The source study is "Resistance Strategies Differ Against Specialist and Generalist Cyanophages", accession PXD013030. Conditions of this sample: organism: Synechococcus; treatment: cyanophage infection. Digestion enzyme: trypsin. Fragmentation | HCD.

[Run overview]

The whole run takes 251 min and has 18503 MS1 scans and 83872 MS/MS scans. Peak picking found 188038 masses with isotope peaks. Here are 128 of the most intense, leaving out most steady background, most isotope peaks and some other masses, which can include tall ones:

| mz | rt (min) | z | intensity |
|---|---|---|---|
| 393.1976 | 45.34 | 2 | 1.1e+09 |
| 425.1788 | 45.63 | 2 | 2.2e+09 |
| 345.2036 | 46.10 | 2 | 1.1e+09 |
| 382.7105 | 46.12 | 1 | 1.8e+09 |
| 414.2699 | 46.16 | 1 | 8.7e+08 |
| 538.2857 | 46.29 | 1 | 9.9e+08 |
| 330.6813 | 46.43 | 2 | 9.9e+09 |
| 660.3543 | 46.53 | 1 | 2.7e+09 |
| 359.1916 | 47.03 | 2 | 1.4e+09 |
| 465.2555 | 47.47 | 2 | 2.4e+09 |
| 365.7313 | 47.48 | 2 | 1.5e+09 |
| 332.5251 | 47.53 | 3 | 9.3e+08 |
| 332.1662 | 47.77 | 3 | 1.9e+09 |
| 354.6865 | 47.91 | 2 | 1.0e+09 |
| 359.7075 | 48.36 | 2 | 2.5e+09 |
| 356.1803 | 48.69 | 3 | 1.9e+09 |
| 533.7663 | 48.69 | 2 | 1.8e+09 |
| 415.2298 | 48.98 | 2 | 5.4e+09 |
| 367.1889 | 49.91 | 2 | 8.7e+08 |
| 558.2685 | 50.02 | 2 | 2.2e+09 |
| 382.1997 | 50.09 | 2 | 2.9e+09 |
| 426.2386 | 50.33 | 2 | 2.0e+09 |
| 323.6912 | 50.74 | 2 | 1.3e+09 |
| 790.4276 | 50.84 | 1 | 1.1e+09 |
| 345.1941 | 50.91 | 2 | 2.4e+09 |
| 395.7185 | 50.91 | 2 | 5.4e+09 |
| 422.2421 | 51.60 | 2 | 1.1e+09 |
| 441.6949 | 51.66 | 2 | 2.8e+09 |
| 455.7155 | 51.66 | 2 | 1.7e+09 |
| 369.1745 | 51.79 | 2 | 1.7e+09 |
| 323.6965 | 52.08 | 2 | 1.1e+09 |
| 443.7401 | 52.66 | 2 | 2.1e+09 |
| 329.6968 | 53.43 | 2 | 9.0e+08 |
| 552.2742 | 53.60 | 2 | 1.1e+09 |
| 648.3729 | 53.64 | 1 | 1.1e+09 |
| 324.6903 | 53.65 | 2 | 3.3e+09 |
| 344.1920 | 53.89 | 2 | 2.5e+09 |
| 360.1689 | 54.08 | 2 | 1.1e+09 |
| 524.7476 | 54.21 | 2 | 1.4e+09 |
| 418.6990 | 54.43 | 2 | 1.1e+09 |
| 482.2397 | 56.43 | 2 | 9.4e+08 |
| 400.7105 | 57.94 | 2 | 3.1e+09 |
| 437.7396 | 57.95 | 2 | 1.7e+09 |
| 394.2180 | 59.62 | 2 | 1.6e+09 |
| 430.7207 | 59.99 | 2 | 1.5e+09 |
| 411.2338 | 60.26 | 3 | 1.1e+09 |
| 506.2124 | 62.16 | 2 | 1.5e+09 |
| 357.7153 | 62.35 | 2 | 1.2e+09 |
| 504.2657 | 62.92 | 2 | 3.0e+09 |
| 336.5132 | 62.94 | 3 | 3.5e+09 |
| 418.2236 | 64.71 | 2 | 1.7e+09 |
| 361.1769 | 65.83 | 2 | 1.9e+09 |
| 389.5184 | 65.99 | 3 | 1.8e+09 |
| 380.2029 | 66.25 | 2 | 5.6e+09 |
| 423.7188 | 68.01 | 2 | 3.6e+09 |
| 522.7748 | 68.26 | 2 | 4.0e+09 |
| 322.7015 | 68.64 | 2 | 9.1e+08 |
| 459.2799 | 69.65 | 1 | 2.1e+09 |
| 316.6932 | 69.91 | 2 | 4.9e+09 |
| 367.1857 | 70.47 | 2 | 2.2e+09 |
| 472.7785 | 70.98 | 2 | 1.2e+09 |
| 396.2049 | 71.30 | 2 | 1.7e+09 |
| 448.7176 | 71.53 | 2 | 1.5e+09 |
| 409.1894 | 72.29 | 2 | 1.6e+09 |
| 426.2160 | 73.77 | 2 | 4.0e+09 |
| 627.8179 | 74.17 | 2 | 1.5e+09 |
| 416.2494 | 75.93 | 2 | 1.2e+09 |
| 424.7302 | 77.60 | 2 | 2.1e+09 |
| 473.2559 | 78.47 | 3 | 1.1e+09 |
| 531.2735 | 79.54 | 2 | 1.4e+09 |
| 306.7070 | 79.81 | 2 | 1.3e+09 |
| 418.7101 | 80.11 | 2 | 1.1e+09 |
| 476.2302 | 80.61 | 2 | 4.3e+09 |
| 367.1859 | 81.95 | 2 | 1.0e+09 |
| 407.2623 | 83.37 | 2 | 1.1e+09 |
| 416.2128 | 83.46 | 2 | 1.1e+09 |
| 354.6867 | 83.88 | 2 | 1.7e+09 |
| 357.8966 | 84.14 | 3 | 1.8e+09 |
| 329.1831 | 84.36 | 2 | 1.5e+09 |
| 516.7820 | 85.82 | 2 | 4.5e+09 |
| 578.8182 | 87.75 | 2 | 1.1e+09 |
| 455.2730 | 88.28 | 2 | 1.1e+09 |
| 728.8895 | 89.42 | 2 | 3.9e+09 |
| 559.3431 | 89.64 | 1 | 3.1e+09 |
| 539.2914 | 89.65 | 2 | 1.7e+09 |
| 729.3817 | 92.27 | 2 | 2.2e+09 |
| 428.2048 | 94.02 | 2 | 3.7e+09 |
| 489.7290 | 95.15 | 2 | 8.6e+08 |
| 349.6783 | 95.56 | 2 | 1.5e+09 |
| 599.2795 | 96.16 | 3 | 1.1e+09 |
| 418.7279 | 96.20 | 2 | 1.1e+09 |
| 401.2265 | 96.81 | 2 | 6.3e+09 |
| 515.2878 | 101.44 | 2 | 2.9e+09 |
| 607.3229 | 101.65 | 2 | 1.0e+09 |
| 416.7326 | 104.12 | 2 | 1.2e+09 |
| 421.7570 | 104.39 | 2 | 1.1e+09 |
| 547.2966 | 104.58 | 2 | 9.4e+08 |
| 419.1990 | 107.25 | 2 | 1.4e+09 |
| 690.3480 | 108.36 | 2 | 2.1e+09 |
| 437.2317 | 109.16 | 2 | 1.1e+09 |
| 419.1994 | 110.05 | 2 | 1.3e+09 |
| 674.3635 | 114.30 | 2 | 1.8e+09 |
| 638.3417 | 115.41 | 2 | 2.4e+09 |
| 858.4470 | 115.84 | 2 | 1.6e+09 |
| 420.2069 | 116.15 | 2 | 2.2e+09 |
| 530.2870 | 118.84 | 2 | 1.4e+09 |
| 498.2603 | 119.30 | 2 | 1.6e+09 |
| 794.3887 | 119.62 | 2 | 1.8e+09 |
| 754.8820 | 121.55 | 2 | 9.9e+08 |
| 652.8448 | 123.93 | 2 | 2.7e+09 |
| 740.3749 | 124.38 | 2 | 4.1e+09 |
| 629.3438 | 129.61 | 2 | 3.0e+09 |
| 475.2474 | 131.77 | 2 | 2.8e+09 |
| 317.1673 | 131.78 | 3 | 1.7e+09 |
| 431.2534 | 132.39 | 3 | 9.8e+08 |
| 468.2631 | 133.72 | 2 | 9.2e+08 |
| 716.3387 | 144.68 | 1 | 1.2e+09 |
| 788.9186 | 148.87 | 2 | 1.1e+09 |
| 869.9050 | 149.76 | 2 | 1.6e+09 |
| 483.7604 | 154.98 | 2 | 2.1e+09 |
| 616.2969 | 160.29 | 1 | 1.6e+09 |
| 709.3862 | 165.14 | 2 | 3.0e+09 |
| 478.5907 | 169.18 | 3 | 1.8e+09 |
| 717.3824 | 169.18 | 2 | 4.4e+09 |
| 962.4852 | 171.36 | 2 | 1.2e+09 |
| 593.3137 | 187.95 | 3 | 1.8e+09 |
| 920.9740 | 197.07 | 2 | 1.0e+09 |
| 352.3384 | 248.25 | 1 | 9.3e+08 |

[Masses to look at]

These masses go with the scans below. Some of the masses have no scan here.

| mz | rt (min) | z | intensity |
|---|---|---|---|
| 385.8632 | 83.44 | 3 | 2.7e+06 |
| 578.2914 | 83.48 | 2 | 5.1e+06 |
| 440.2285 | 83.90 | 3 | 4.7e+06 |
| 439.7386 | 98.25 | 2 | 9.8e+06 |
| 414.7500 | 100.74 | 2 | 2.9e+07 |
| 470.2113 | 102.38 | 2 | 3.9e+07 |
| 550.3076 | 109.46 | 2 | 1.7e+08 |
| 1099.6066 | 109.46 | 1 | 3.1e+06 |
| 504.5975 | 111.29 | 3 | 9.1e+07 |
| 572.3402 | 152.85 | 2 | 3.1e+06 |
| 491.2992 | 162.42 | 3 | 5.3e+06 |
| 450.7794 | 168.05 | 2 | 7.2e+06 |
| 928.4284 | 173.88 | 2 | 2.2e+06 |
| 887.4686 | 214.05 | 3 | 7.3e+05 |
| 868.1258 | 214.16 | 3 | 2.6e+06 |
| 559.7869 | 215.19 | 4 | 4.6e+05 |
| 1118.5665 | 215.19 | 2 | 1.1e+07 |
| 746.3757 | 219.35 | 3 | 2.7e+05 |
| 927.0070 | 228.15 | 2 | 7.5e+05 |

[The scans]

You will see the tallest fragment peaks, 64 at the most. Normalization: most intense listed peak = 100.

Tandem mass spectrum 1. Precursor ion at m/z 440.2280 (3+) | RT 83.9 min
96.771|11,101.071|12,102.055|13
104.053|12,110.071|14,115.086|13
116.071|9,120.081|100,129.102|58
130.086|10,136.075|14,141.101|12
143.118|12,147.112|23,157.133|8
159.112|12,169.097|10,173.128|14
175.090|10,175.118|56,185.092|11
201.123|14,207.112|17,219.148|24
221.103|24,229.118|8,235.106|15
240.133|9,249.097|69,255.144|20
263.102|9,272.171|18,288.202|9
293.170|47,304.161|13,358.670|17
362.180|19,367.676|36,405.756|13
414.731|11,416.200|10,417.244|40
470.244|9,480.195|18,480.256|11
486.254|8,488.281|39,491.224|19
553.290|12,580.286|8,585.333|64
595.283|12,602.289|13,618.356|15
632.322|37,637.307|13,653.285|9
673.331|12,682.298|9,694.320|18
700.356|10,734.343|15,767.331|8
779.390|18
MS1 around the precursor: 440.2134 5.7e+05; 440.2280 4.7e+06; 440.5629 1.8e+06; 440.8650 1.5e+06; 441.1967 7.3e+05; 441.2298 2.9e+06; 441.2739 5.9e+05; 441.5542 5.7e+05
Assignment: [Gln->pyro-Glu]-QHIEKDPALER
Confidence in the match: 99%
Matched peaks: {"imm(Q)": 101.071, "imm(E)": 102.055, "imm(H)": 110.071, "int. PA-CO": 141.101, "int. PA": 169.097, "y(1)": 175.118, "a(2)": 221.103, "b(2)": 249.097, "y(5)^2+": 293.170, "y(2)": 304.161, "b(6)-H2O^2+": 358.670, "b(3)": 362.180, "b(6)^2+": 367.676, "y(7)^2+": 414.731, "b(7)^2+": 416.200, "y(3)": 417.244, "y(8)-H2O^2+": 470.244, "int. IEKD": 486.254, "y(4)": 488.281, "b(4)": 491.224, "y(5)": 585.333, "b(5)-NH3": 602.289, "y(6)": 700.356, "b(6)": 734.343}

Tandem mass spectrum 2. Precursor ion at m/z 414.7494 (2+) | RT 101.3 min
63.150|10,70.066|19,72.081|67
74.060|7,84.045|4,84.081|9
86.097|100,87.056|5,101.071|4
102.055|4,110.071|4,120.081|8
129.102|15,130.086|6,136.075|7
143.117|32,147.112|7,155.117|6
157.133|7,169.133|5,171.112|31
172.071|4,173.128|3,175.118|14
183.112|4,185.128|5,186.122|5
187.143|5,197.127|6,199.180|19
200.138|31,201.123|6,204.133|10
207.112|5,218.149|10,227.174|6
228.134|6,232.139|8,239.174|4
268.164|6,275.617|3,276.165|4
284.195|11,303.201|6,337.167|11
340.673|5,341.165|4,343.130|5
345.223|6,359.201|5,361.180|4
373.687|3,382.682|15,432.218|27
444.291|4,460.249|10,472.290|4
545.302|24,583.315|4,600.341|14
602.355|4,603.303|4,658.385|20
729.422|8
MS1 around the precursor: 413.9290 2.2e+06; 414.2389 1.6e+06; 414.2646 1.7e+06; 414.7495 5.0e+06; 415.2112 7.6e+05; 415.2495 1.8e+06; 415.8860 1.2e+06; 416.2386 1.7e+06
Assignment: VALLAEGR
Confidence in the match: 99%
Matched peaks: {"imm(V)": 72.081, "imm(E-H2O)": 84.045, "imm(L/I)": 86.097, "imm(E)": 102.055, "a(2)": 143.117, "int. AL-CO": 157.133, "b(2)": 171.112, "y(1)": 175.118, "int. AL": 185.128, "int. LL-CO": 199.180, "int. LL": 227.174, "y(2)": 232.139, "b(3)": 284.195, "y(3)": 361.180, "y(4)": 432.218, "y(5)": 545.302, "y(6)": 658.385, "y(7)": 729.422}

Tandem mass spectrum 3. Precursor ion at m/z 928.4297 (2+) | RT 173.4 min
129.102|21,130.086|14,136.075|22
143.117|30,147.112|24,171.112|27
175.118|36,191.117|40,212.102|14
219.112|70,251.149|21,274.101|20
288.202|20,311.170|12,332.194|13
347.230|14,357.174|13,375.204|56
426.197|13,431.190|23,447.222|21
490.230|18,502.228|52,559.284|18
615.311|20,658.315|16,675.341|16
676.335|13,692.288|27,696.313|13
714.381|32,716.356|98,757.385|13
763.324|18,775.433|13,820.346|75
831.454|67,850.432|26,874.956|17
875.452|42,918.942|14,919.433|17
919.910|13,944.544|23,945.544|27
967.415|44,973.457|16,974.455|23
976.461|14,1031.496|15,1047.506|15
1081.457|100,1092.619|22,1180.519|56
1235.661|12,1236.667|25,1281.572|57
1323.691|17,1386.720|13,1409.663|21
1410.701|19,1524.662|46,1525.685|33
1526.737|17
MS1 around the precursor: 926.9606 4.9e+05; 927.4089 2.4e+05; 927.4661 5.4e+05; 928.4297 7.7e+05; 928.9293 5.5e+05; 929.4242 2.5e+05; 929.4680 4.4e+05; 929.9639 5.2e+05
Assignment: AFIDQTVNFGASDDPMK
Confidence in the match: 99%
Matched peaks: {"y(1)-H2O": 129.102, "y(1)-NH3": 130.086, "y(1)": 147.112, "a(2)": 191.117, "b(2)": 219.112, "int. ASD": 274.101, "b(3)": 332.194, "int. IDQ": 357.174, "y(3)": 375.204, "b(4)": 447.222, "y(4)": 490.230, "b(6)-H2O": 658.315, "y(6)": 692.288, "y(13)-H2O^2+": 696.313, "b(7)-H2O": 757.385, "y(7)": 763.324, "y(8)": 820.346, "p-NH3^2+": 919.910, "y(9)": 967.415, "y(10)": 1081.457, "y(11)": 1180.519, "y(12)": 1281.572, "y(14)": 1524.662}

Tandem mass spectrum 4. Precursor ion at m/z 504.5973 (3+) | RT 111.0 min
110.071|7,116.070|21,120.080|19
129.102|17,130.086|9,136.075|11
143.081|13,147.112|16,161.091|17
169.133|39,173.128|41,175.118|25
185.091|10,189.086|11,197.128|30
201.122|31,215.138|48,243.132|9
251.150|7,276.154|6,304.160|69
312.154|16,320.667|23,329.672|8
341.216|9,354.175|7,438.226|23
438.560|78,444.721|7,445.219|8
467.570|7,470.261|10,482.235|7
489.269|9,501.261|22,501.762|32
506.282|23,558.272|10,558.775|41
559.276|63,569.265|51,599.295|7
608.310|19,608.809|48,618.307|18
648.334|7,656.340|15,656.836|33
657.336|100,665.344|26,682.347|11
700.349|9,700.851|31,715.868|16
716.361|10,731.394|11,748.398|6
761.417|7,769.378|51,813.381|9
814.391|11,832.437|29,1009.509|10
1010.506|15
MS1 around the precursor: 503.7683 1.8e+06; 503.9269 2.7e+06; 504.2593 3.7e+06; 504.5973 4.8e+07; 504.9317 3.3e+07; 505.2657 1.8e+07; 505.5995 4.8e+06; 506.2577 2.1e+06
Assignment: unassigned

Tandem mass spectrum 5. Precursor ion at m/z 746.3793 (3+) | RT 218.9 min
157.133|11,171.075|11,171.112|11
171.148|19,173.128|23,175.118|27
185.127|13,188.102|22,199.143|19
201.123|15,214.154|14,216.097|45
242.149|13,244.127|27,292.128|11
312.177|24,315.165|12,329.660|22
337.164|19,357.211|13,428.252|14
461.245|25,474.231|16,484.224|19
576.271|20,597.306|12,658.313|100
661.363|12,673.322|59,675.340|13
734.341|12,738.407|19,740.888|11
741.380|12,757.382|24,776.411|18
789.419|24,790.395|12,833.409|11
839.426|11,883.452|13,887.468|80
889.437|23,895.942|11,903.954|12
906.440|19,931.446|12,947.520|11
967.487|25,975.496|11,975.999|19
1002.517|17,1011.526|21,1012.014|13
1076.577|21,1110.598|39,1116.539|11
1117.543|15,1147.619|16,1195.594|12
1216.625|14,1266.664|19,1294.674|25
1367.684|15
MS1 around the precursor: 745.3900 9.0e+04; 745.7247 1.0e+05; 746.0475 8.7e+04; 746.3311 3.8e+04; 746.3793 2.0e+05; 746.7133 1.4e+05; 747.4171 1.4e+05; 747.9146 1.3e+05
Assignment: NTAGQDVALTAEVQQ[Deamidated]LLGDHR
Confidence in the match: 90%
Alternatives: NTAGQDVALTAEVQ[Deamidated]QLLGDHR - 5%
Matched peaks, assuming the first: {"y(1)": 175.118, "a(2)": 188.102, "b(2)": 216.097, "y(2)": 312.177, "int. ALTA": 357.211, "y(4)": 484.224, "y(5)": 597.306, "y(12)-H2O^2+": 675.340, "y(13)^2+": 740.888, "y(14)^2+": 776.411, "y(7)": 839.426, "y(16)^2+": 883.452, "y(8)": 967.487, "y(18)^2+": 975.999, "y(19)-H2O^2+": 1002.517, "y(19)^2+": 1011.526, "y(10)": 1195.594, "y(11)": 1266.664, "y(12)": 1367.684}

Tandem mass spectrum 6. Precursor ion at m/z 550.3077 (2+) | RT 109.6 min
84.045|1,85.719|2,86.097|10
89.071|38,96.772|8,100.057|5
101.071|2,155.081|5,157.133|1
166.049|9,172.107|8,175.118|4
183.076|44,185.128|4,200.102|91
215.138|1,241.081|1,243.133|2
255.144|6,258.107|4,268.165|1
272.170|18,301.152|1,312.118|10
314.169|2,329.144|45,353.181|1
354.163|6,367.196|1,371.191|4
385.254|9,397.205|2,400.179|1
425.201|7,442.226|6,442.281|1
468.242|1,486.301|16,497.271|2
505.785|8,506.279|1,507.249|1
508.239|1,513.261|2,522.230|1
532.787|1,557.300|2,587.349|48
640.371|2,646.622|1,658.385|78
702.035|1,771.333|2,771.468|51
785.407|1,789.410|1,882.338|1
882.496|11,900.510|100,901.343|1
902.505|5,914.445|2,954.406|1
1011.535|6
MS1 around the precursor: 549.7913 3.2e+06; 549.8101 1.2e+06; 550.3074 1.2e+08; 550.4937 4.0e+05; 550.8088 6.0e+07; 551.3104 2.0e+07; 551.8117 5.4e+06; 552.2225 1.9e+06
Assignment: AQELATTLPR
Confidence in the match: 99%
Matched peaks: {"imm(E-H2O)": 84.045, "imm(L/I)": 86.097, "imm(Q)": 101.071, "int. LA-CO": 157.133, "a(2)": 172.107, "y(1)": 175.118, "b(2)-NH3": 183.076, "int. LA": 185.128, "b(2)": 200.102, "int. TL": 215.138, "int. EL": 243.133, "y(2)-NH3": 255.144, "int. QE": 258.107, "y(2)": 272.170, "a(3)": 301.152, "b(3)-NH3": 312.118, "int. ELA": 314.169, "b(3)": 329.144, "int. QEL-H2O": 353.181, "int. QEL": 371.191, "y(3)": 385.254, "b(4)-NH3": 425.201, "b(4)": 442.226, "y(4)": 486.301, "y(9)-H2O^2+": 505.785, "y(9)-NH3^2+": 506.279, "b(5)": 513.261, "y(5)": 587.349, "y(6)-H2O": 640.371, "y(6)": 658.385, "y(7)": 771.468, "y(8)-H2O": 882.496, "y(8)": 900.510, "y(9)-NH3": 1011.535}

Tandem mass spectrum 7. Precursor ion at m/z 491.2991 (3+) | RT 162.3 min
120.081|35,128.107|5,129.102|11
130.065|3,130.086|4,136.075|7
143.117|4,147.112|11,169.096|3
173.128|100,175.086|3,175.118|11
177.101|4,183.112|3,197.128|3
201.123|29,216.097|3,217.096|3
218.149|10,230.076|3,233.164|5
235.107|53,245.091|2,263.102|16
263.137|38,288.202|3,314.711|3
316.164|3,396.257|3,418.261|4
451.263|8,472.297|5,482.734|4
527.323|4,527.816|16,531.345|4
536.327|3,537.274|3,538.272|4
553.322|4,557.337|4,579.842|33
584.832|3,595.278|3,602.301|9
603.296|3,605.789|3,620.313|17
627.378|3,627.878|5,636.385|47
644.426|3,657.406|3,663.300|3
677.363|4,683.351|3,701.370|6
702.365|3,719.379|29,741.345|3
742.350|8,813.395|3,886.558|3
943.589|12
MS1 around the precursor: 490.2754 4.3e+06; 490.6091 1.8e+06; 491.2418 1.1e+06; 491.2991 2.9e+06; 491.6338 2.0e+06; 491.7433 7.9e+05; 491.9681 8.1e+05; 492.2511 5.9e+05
Assignment: SILSQGGK[Carbamidomethyl]ILSIAK
Confidence in the match: 70%
Matched peaks: {"y(1)-H2O": 129.102, "y(1)-NH3": 130.086, "y(1)": 147.112, "a(2)": 173.128, "b(2)-H2O": 183.112, "b(2)": 201.123, "int. SQ": 216.097, "y(2)": 218.149, "y(4)": 418.261, "y(9)^2+": 472.297, "y(10)-H2O^2+": 527.323, "b(10)^2+": 527.816, "y(5)": 531.345, "y(10)^2+": 536.327, "y(11)^2+": 579.842, "y(12)-H2O^2+": 627.378, "b(12)^2+": 627.878, "y(12)^2+": 636.385, "y(6)": 644.426, "y(8)": 886.558, "y(9)": 943.589}

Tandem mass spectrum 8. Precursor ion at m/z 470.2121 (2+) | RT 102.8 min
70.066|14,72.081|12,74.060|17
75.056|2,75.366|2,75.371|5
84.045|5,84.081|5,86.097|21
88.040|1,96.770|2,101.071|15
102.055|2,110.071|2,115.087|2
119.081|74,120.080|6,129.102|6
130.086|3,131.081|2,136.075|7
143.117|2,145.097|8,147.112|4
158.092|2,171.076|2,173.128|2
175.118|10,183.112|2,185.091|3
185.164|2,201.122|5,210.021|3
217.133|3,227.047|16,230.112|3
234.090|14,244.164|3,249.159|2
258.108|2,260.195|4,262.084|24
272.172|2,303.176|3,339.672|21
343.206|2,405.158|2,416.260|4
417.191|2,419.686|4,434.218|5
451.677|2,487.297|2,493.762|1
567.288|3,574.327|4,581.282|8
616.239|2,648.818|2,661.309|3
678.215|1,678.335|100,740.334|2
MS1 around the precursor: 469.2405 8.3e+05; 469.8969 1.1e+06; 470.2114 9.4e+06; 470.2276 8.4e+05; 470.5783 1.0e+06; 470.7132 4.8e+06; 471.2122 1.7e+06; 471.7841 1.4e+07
Assignment: TC[Carbamidomethyl]PFC[Carbamidomethyl]VR
Confidence in the match: 99%
Matched peaks: {"imm(P)": 70.066, "imm(V)": 72.081, "a(1)": 74.060, "imm(F)": 120.080, "y(1)-NH3": 158.092, "y(1)": 175.118, "a(2)": 234.090, "b(2)": 262.084, "y(5)^2+": 339.672, "int. C[Carbamidomethyl]PF": 405.158, "y(3)-NH3": 417.191, "y(6)^2+": 419.686, "y(3)": 434.218, "y(4)": 581.282, "y(5)-NH3": 661.309, "y(5)": 678.335}

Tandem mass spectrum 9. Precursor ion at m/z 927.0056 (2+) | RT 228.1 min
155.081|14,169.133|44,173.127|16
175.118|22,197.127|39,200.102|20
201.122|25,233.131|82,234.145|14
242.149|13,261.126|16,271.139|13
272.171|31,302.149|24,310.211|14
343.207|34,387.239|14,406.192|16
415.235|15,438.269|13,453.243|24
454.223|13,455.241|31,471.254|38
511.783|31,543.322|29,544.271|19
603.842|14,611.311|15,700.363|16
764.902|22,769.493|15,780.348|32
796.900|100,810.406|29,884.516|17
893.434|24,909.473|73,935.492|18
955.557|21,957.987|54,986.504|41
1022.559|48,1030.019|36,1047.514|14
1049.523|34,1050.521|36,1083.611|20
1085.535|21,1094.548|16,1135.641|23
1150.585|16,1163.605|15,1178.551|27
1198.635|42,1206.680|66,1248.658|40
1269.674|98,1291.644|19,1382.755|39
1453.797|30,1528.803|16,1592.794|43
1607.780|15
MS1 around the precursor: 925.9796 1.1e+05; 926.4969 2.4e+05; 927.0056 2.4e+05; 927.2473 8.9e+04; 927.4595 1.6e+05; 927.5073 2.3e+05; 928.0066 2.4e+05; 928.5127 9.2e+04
Assignment: SLAQAIADQADLLSLAPR
Confidence in the match: 99%
Matched peaks: {"a(2)": 173.127, "y(1)": 175.118, "b(2)": 201.122, "int. AQA": 271.139, "y(2)": 272.171, "y(3)": 343.207, "b(5)-H2O": 453.243, "b(5)-NH3": 454.223, "b(5)": 471.254, "y(5)": 543.322, "y(7)": 769.493, "y(8)": 884.516, "y(9)": 955.557, "y(10)": 1083.611, "y(11)": 1198.635, "y(12)": 1269.674, "y(13)": 1382.755, "y(14)": 1453.797}
Likely interfering peptide: M[Oxidation]IPGFIEGVIGM[Oxidation]AVGDSK (2+), giving y(2) 234.145, b(2) 261.126, y(4) 406.192, y(8) 780.348, y(9) 893.434, y(11) 1049.523, y(13) 1291.644, y(16) 1592.794

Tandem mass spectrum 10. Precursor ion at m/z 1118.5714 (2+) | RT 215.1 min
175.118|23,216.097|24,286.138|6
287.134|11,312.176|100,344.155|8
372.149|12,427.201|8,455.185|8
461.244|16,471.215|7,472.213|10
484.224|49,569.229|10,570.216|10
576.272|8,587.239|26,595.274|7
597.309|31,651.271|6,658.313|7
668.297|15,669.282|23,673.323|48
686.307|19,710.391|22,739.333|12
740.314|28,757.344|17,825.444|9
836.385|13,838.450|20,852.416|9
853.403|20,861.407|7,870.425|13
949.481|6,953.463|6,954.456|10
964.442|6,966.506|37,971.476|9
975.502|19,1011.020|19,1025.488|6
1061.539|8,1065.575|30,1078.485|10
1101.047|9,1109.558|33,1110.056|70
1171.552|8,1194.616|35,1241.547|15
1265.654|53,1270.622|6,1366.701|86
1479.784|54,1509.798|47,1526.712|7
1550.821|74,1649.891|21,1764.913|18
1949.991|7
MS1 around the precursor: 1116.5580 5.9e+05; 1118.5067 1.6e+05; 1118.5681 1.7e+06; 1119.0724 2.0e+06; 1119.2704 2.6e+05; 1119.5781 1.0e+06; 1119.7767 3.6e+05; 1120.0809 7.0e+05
Relative to scan 5, the neutral mass is about 0.99 Da lighter. The peaks in common include that scan's b(2), y(1), y(2), y(4) and y(5). Shifted by that mass: scan 5's y(7) to 838.450, y(8) to 966.506, y(10) to 1194.616, y(11) to 1265.654, y(12) to 1366.701.
Assignment: NTAGQDVALTAEVQQLLGDHR
Confidence in the match: 99%
Matched peaks: {"y(1)": 175.118, "b(2)": 216.097, "int. DVA": 286.138, "b(3)": 287.134, "y(2)": 312.176, "b(4)": 344.155, "int. AGQD": 372.149, "y(3)": 427.201, "b(5)-NH3": 455.185, "b(5)": 472.213, "y(4)": 484.224, "b(6)-H2O": 569.229, "b(6)-NH3": 570.216, "b(6)": 587.239, "y(5)": 597.309, "a(7)": 658.313, "b(7)-H2O": 668.297, "b(7)-NH3": 669.282, "b(7)": 686.307, "y(6)": 710.391, "b(8)-H2O": 739.333, "b(8)-NH3": 740.314, "b(8)": 757.344, "y(15)^2+": 825.444, "y(7)": 838.450, "b(9)-H2O": 852.416, "b(9)-NH3": 853.403, "b(9)": 870.425, "y(8)-NH3": 949.481, "b(10)-H2O": 953.463, "b(10)-NH3": 954.456, "y(8)": 966.506, "b(10)": 971.476, "y(18)^2+": 975.502, "y(19)^2+": 1011.020, "b(11)-NH3": 1025.488, "y(20)^2+": 1061.539, "y(9)": 1065.575, "p-H2O^2+": 1109.558, "p-NH3^2+": 1110.056, "b(12)": 1171.552, "y(10)": 1194.616, "y(11)": 1265.654, "b(13)": 1270.622, "y(12)": 1366.701, "y(13)": 1479.784, "y(14)": 1550.821, "y(15)": 1649.891, "y(16)": 1764.913, "y(18)": 1949.991}

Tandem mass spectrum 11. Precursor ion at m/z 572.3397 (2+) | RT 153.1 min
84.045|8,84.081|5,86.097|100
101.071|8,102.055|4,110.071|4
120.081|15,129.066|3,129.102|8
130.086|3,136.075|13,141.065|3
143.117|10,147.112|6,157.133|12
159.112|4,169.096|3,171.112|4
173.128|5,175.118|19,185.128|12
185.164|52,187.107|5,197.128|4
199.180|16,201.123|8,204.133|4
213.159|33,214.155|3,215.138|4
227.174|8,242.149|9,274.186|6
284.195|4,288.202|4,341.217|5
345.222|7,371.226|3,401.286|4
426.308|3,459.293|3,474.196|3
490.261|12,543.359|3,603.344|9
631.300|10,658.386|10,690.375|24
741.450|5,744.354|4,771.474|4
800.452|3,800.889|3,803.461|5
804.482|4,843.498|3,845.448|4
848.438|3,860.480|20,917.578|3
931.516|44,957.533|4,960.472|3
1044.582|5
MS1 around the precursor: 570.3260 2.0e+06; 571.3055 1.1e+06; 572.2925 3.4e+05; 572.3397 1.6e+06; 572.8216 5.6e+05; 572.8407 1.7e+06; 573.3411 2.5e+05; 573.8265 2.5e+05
Assignment: VLAGLSISEVR
Confidence in the match: 99%
Matched peaks: {"imm(E-H2O)": 84.045, "imm(L/I)": 86.097, "int. AG-CO": 101.071, "imm(E)": 102.055, "int. AG": 129.066, "int. GL-CO": 143.117, "int. LA-CO": 157.133, "int. GL": 171.112, "int. LS-CO": 173.128, "y(1)": 175.118, "int. LA": 185.128, "a(2)": 185.164, "int. LS": 201.123, "b(2)": 213.159, "int. LAG": 242.149, "y(2)": 274.186, "b(3)": 284.195, "b(4)": 341.217, "int. GLSI": 371.226, "y(4)": 490.261, "y(5)": 603.344, "y(6)": 690.375, "b(8)": 741.450, "y(7)": 803.461, "y(8)": 860.480, "y(9)": 931.516}

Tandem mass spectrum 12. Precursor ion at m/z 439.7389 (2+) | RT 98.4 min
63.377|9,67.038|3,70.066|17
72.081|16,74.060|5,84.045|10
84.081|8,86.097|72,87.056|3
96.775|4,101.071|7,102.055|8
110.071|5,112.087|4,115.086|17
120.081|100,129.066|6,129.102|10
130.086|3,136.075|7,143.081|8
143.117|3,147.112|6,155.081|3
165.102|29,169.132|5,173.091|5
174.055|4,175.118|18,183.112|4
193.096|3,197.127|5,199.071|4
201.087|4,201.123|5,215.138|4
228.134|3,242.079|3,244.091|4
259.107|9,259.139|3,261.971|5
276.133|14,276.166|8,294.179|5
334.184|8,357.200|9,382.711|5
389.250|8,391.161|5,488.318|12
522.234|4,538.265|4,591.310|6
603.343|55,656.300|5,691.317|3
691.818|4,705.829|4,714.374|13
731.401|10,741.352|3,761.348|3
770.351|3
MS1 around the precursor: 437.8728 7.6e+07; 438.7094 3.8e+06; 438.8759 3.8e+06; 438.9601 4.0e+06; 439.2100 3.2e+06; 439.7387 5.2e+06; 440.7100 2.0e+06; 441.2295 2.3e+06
Assignment: FQDVITR
Confidence in the match: 99%
Matched peaks: {"imm(V)": 72.081, "imm(T)": 74.060, "imm(Q-NH3)": 84.045, "imm(L/I)": 86.097, "imm(Q)": 101.071, "imm(R-NH3)": 112.087, "imm(F)": 120.081, "y(1)": 175.118, "int. IT-H2O": 197.127, "int. IT": 215.138, "int. QD": 244.091, "b(2)-NH3": 259.107, "y(2)-NH3": 259.139, "b(2)": 276.133, "y(2)": 276.166, "y(6)-H2O^2+": 357.200, "y(3)": 389.250, "b(3)": 391.161, "y(4)": 488.318, "y(5)": 603.343, "y(6)-NH3": 714.374, "y(6)": 731.401}

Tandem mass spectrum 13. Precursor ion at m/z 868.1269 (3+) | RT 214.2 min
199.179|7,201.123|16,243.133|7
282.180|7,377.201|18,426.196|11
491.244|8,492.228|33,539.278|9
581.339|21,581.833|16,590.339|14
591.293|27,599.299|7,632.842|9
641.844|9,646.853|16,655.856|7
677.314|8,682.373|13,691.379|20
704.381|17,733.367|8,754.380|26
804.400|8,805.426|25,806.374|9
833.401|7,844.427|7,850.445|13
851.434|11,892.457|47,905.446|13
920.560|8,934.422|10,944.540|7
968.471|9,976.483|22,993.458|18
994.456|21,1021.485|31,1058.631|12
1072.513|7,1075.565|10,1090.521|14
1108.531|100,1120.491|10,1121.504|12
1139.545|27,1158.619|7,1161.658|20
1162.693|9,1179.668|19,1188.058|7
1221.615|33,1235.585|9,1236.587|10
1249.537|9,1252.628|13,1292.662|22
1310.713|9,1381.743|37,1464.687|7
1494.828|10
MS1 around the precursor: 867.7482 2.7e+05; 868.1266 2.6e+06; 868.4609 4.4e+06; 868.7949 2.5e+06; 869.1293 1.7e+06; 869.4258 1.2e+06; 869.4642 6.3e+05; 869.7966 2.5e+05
Assignment: VTVGILHSLTGTMAISESTLVDTEK
Confidence in the match: 99%
Matched peaks: {"b(2)": 201.123, "b(3)-H2O": 282.180, "y(3)": 377.201, "y(4)": 492.228, "b(12)^2+": 590.339, "y(5)": 591.293, "b(13)-H2O^2+": 646.853, "b(13)^2+": 655.856, "b(14)-H2O^2+": 682.373, "b(14)^2+": 691.379, "y(6)": 704.381, "y(7)": 805.426, "y(16)-NH3^2+": 833.401, "y(8)": 892.457, "b(9)": 920.560, "y(10)-H2O": 1090.521, "y(10)": 1108.531, "b(12)-H2O": 1161.658, "b(12)": 1179.668, "y(11)": 1221.615, "y(12)": 1292.662, "b(13)": 1310.713, "b(14)": 1381.743, "b(15)": 1494.828}

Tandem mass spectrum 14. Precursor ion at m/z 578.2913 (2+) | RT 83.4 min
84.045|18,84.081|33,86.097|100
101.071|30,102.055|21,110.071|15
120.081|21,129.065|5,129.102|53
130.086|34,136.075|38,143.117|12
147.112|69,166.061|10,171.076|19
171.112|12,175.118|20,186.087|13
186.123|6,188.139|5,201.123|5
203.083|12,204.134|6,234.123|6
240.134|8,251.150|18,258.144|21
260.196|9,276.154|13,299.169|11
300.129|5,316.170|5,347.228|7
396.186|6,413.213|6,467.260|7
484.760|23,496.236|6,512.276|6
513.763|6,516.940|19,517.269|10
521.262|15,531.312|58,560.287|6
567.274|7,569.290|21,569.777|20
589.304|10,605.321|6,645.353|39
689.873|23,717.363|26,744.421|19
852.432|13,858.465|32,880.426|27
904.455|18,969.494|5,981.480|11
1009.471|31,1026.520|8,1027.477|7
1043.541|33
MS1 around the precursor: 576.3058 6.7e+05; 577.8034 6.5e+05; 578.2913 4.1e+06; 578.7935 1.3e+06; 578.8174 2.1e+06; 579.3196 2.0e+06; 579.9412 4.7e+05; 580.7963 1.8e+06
Assignment: RVGFEAGYEK
Confidence in the match: 99%
Matched peaks: {"imm(E-H2O)": 84.045, "imm(K-NH3)": 84.081, "imm(E)": 102.055, "imm(F)": 120.081, "y(1)-H2O": 129.102, "y(1)-NH3": 130.086, "imm(Y)": 136.075, "y(1)": 147.112, "y(2)-H2O": 258.144, "y(2)": 276.154, "y(4)": 496.236, "y(5)": 567.274, "p-H2O^2+": 569.290, "p-NH3^2+": 569.777, "b(5)": 589.304, "b(7)": 717.363, "a(8)": 852.432, "b(8)": 880.426, "a(9)": 981.480, "b(9)": 1009.471}
Likely interfering peptide: IGQNVNPSSIK (2+), giving b(2) 171.112, y(2) 260.196, b(3) 299.169, y(3) 347.228, b(4) 413.213, y(5) 531.312, y(6) 645.353, y(7) 744.421, y(8) 858.465, y(10) 1043.541

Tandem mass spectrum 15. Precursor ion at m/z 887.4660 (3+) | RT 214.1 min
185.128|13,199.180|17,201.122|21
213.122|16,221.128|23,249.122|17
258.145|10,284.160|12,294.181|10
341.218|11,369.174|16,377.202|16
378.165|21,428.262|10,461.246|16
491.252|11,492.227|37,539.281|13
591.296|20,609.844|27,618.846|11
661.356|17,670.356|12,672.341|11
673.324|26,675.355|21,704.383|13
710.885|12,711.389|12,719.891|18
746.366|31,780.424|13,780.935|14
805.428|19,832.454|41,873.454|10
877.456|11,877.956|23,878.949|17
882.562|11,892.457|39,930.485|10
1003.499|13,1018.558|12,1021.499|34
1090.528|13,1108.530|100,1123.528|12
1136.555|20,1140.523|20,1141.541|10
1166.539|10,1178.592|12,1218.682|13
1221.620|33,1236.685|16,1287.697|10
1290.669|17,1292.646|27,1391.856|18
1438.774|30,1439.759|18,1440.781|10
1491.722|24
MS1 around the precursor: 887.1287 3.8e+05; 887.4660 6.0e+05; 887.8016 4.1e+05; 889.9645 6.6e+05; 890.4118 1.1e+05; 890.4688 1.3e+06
Assignment: unidentified

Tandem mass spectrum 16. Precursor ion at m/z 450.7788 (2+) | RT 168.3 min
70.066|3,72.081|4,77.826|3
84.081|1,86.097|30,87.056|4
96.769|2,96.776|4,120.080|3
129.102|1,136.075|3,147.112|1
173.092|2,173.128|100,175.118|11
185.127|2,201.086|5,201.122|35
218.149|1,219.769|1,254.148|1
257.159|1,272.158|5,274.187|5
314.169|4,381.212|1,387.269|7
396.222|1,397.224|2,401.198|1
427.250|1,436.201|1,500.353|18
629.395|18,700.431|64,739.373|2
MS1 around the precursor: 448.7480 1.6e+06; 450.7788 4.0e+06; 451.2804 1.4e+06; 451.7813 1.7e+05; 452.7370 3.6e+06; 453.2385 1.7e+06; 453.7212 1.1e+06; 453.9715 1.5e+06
Assignment: SLAELLVR
Confidence in the match: 99%
Matched peaks: {"imm(V)": 72.081, "imm(L/I)": 86.097, "int. AE-CO": 173.092, "a(2)": 173.128, "y(1)": 175.118, "int. LA": 185.127, "int. AE": 201.086, "b(2)": 201.122, "b(3)-H2O": 254.148, "y(2)-NH3": 257.159, "b(3)": 272.158, "y(2)": 274.187, "int. LAE": 314.169, "y(3)": 387.269, "b(4)": 401.198, "int. LAEL": 427.250, "y(4)": 500.353, "y(5)": 629.395, "y(6)": 700.431}

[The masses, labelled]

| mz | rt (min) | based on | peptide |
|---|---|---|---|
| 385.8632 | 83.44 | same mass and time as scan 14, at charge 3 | RVGFEAGYEK |
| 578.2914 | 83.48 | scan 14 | RVGFEAGYEK |
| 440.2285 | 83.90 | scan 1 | [Gln->pyro-Glu]-QHIEKDPALER |
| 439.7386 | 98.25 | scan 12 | FQDVITR |
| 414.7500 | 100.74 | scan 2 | VALLAEGR |
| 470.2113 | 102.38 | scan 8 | TC[Carbamidomethyl]PFC[Carbamidomethyl]VR |
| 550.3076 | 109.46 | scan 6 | AQELATTLPR |
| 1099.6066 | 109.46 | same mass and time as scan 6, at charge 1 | AQELATTLPR |
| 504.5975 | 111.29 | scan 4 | unknown |
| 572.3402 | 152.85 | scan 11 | VLAGLSISEVR |
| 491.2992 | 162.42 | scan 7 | SILSQGGK[Carbamidomethyl]ILSIAK (uncertain) |
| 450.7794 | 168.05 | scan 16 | SLAELLVR |
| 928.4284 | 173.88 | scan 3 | AFIDQTVNFGASDDPMK |
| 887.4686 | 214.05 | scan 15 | unknown |
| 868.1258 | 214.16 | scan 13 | VTVGILHSLTGTMAISESTLVDTEK |
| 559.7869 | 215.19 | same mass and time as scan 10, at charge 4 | NTAGQDVALTAEVQQLLGDHR |
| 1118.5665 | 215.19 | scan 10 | NTAGQDVALTAEVQQLLGDHR |
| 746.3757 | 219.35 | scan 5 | NTAGQDVALTAEVQQ[Deamidated]LLGDHR (site uncertain) |
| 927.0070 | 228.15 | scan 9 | SLAQAIADQADLLSLAPR |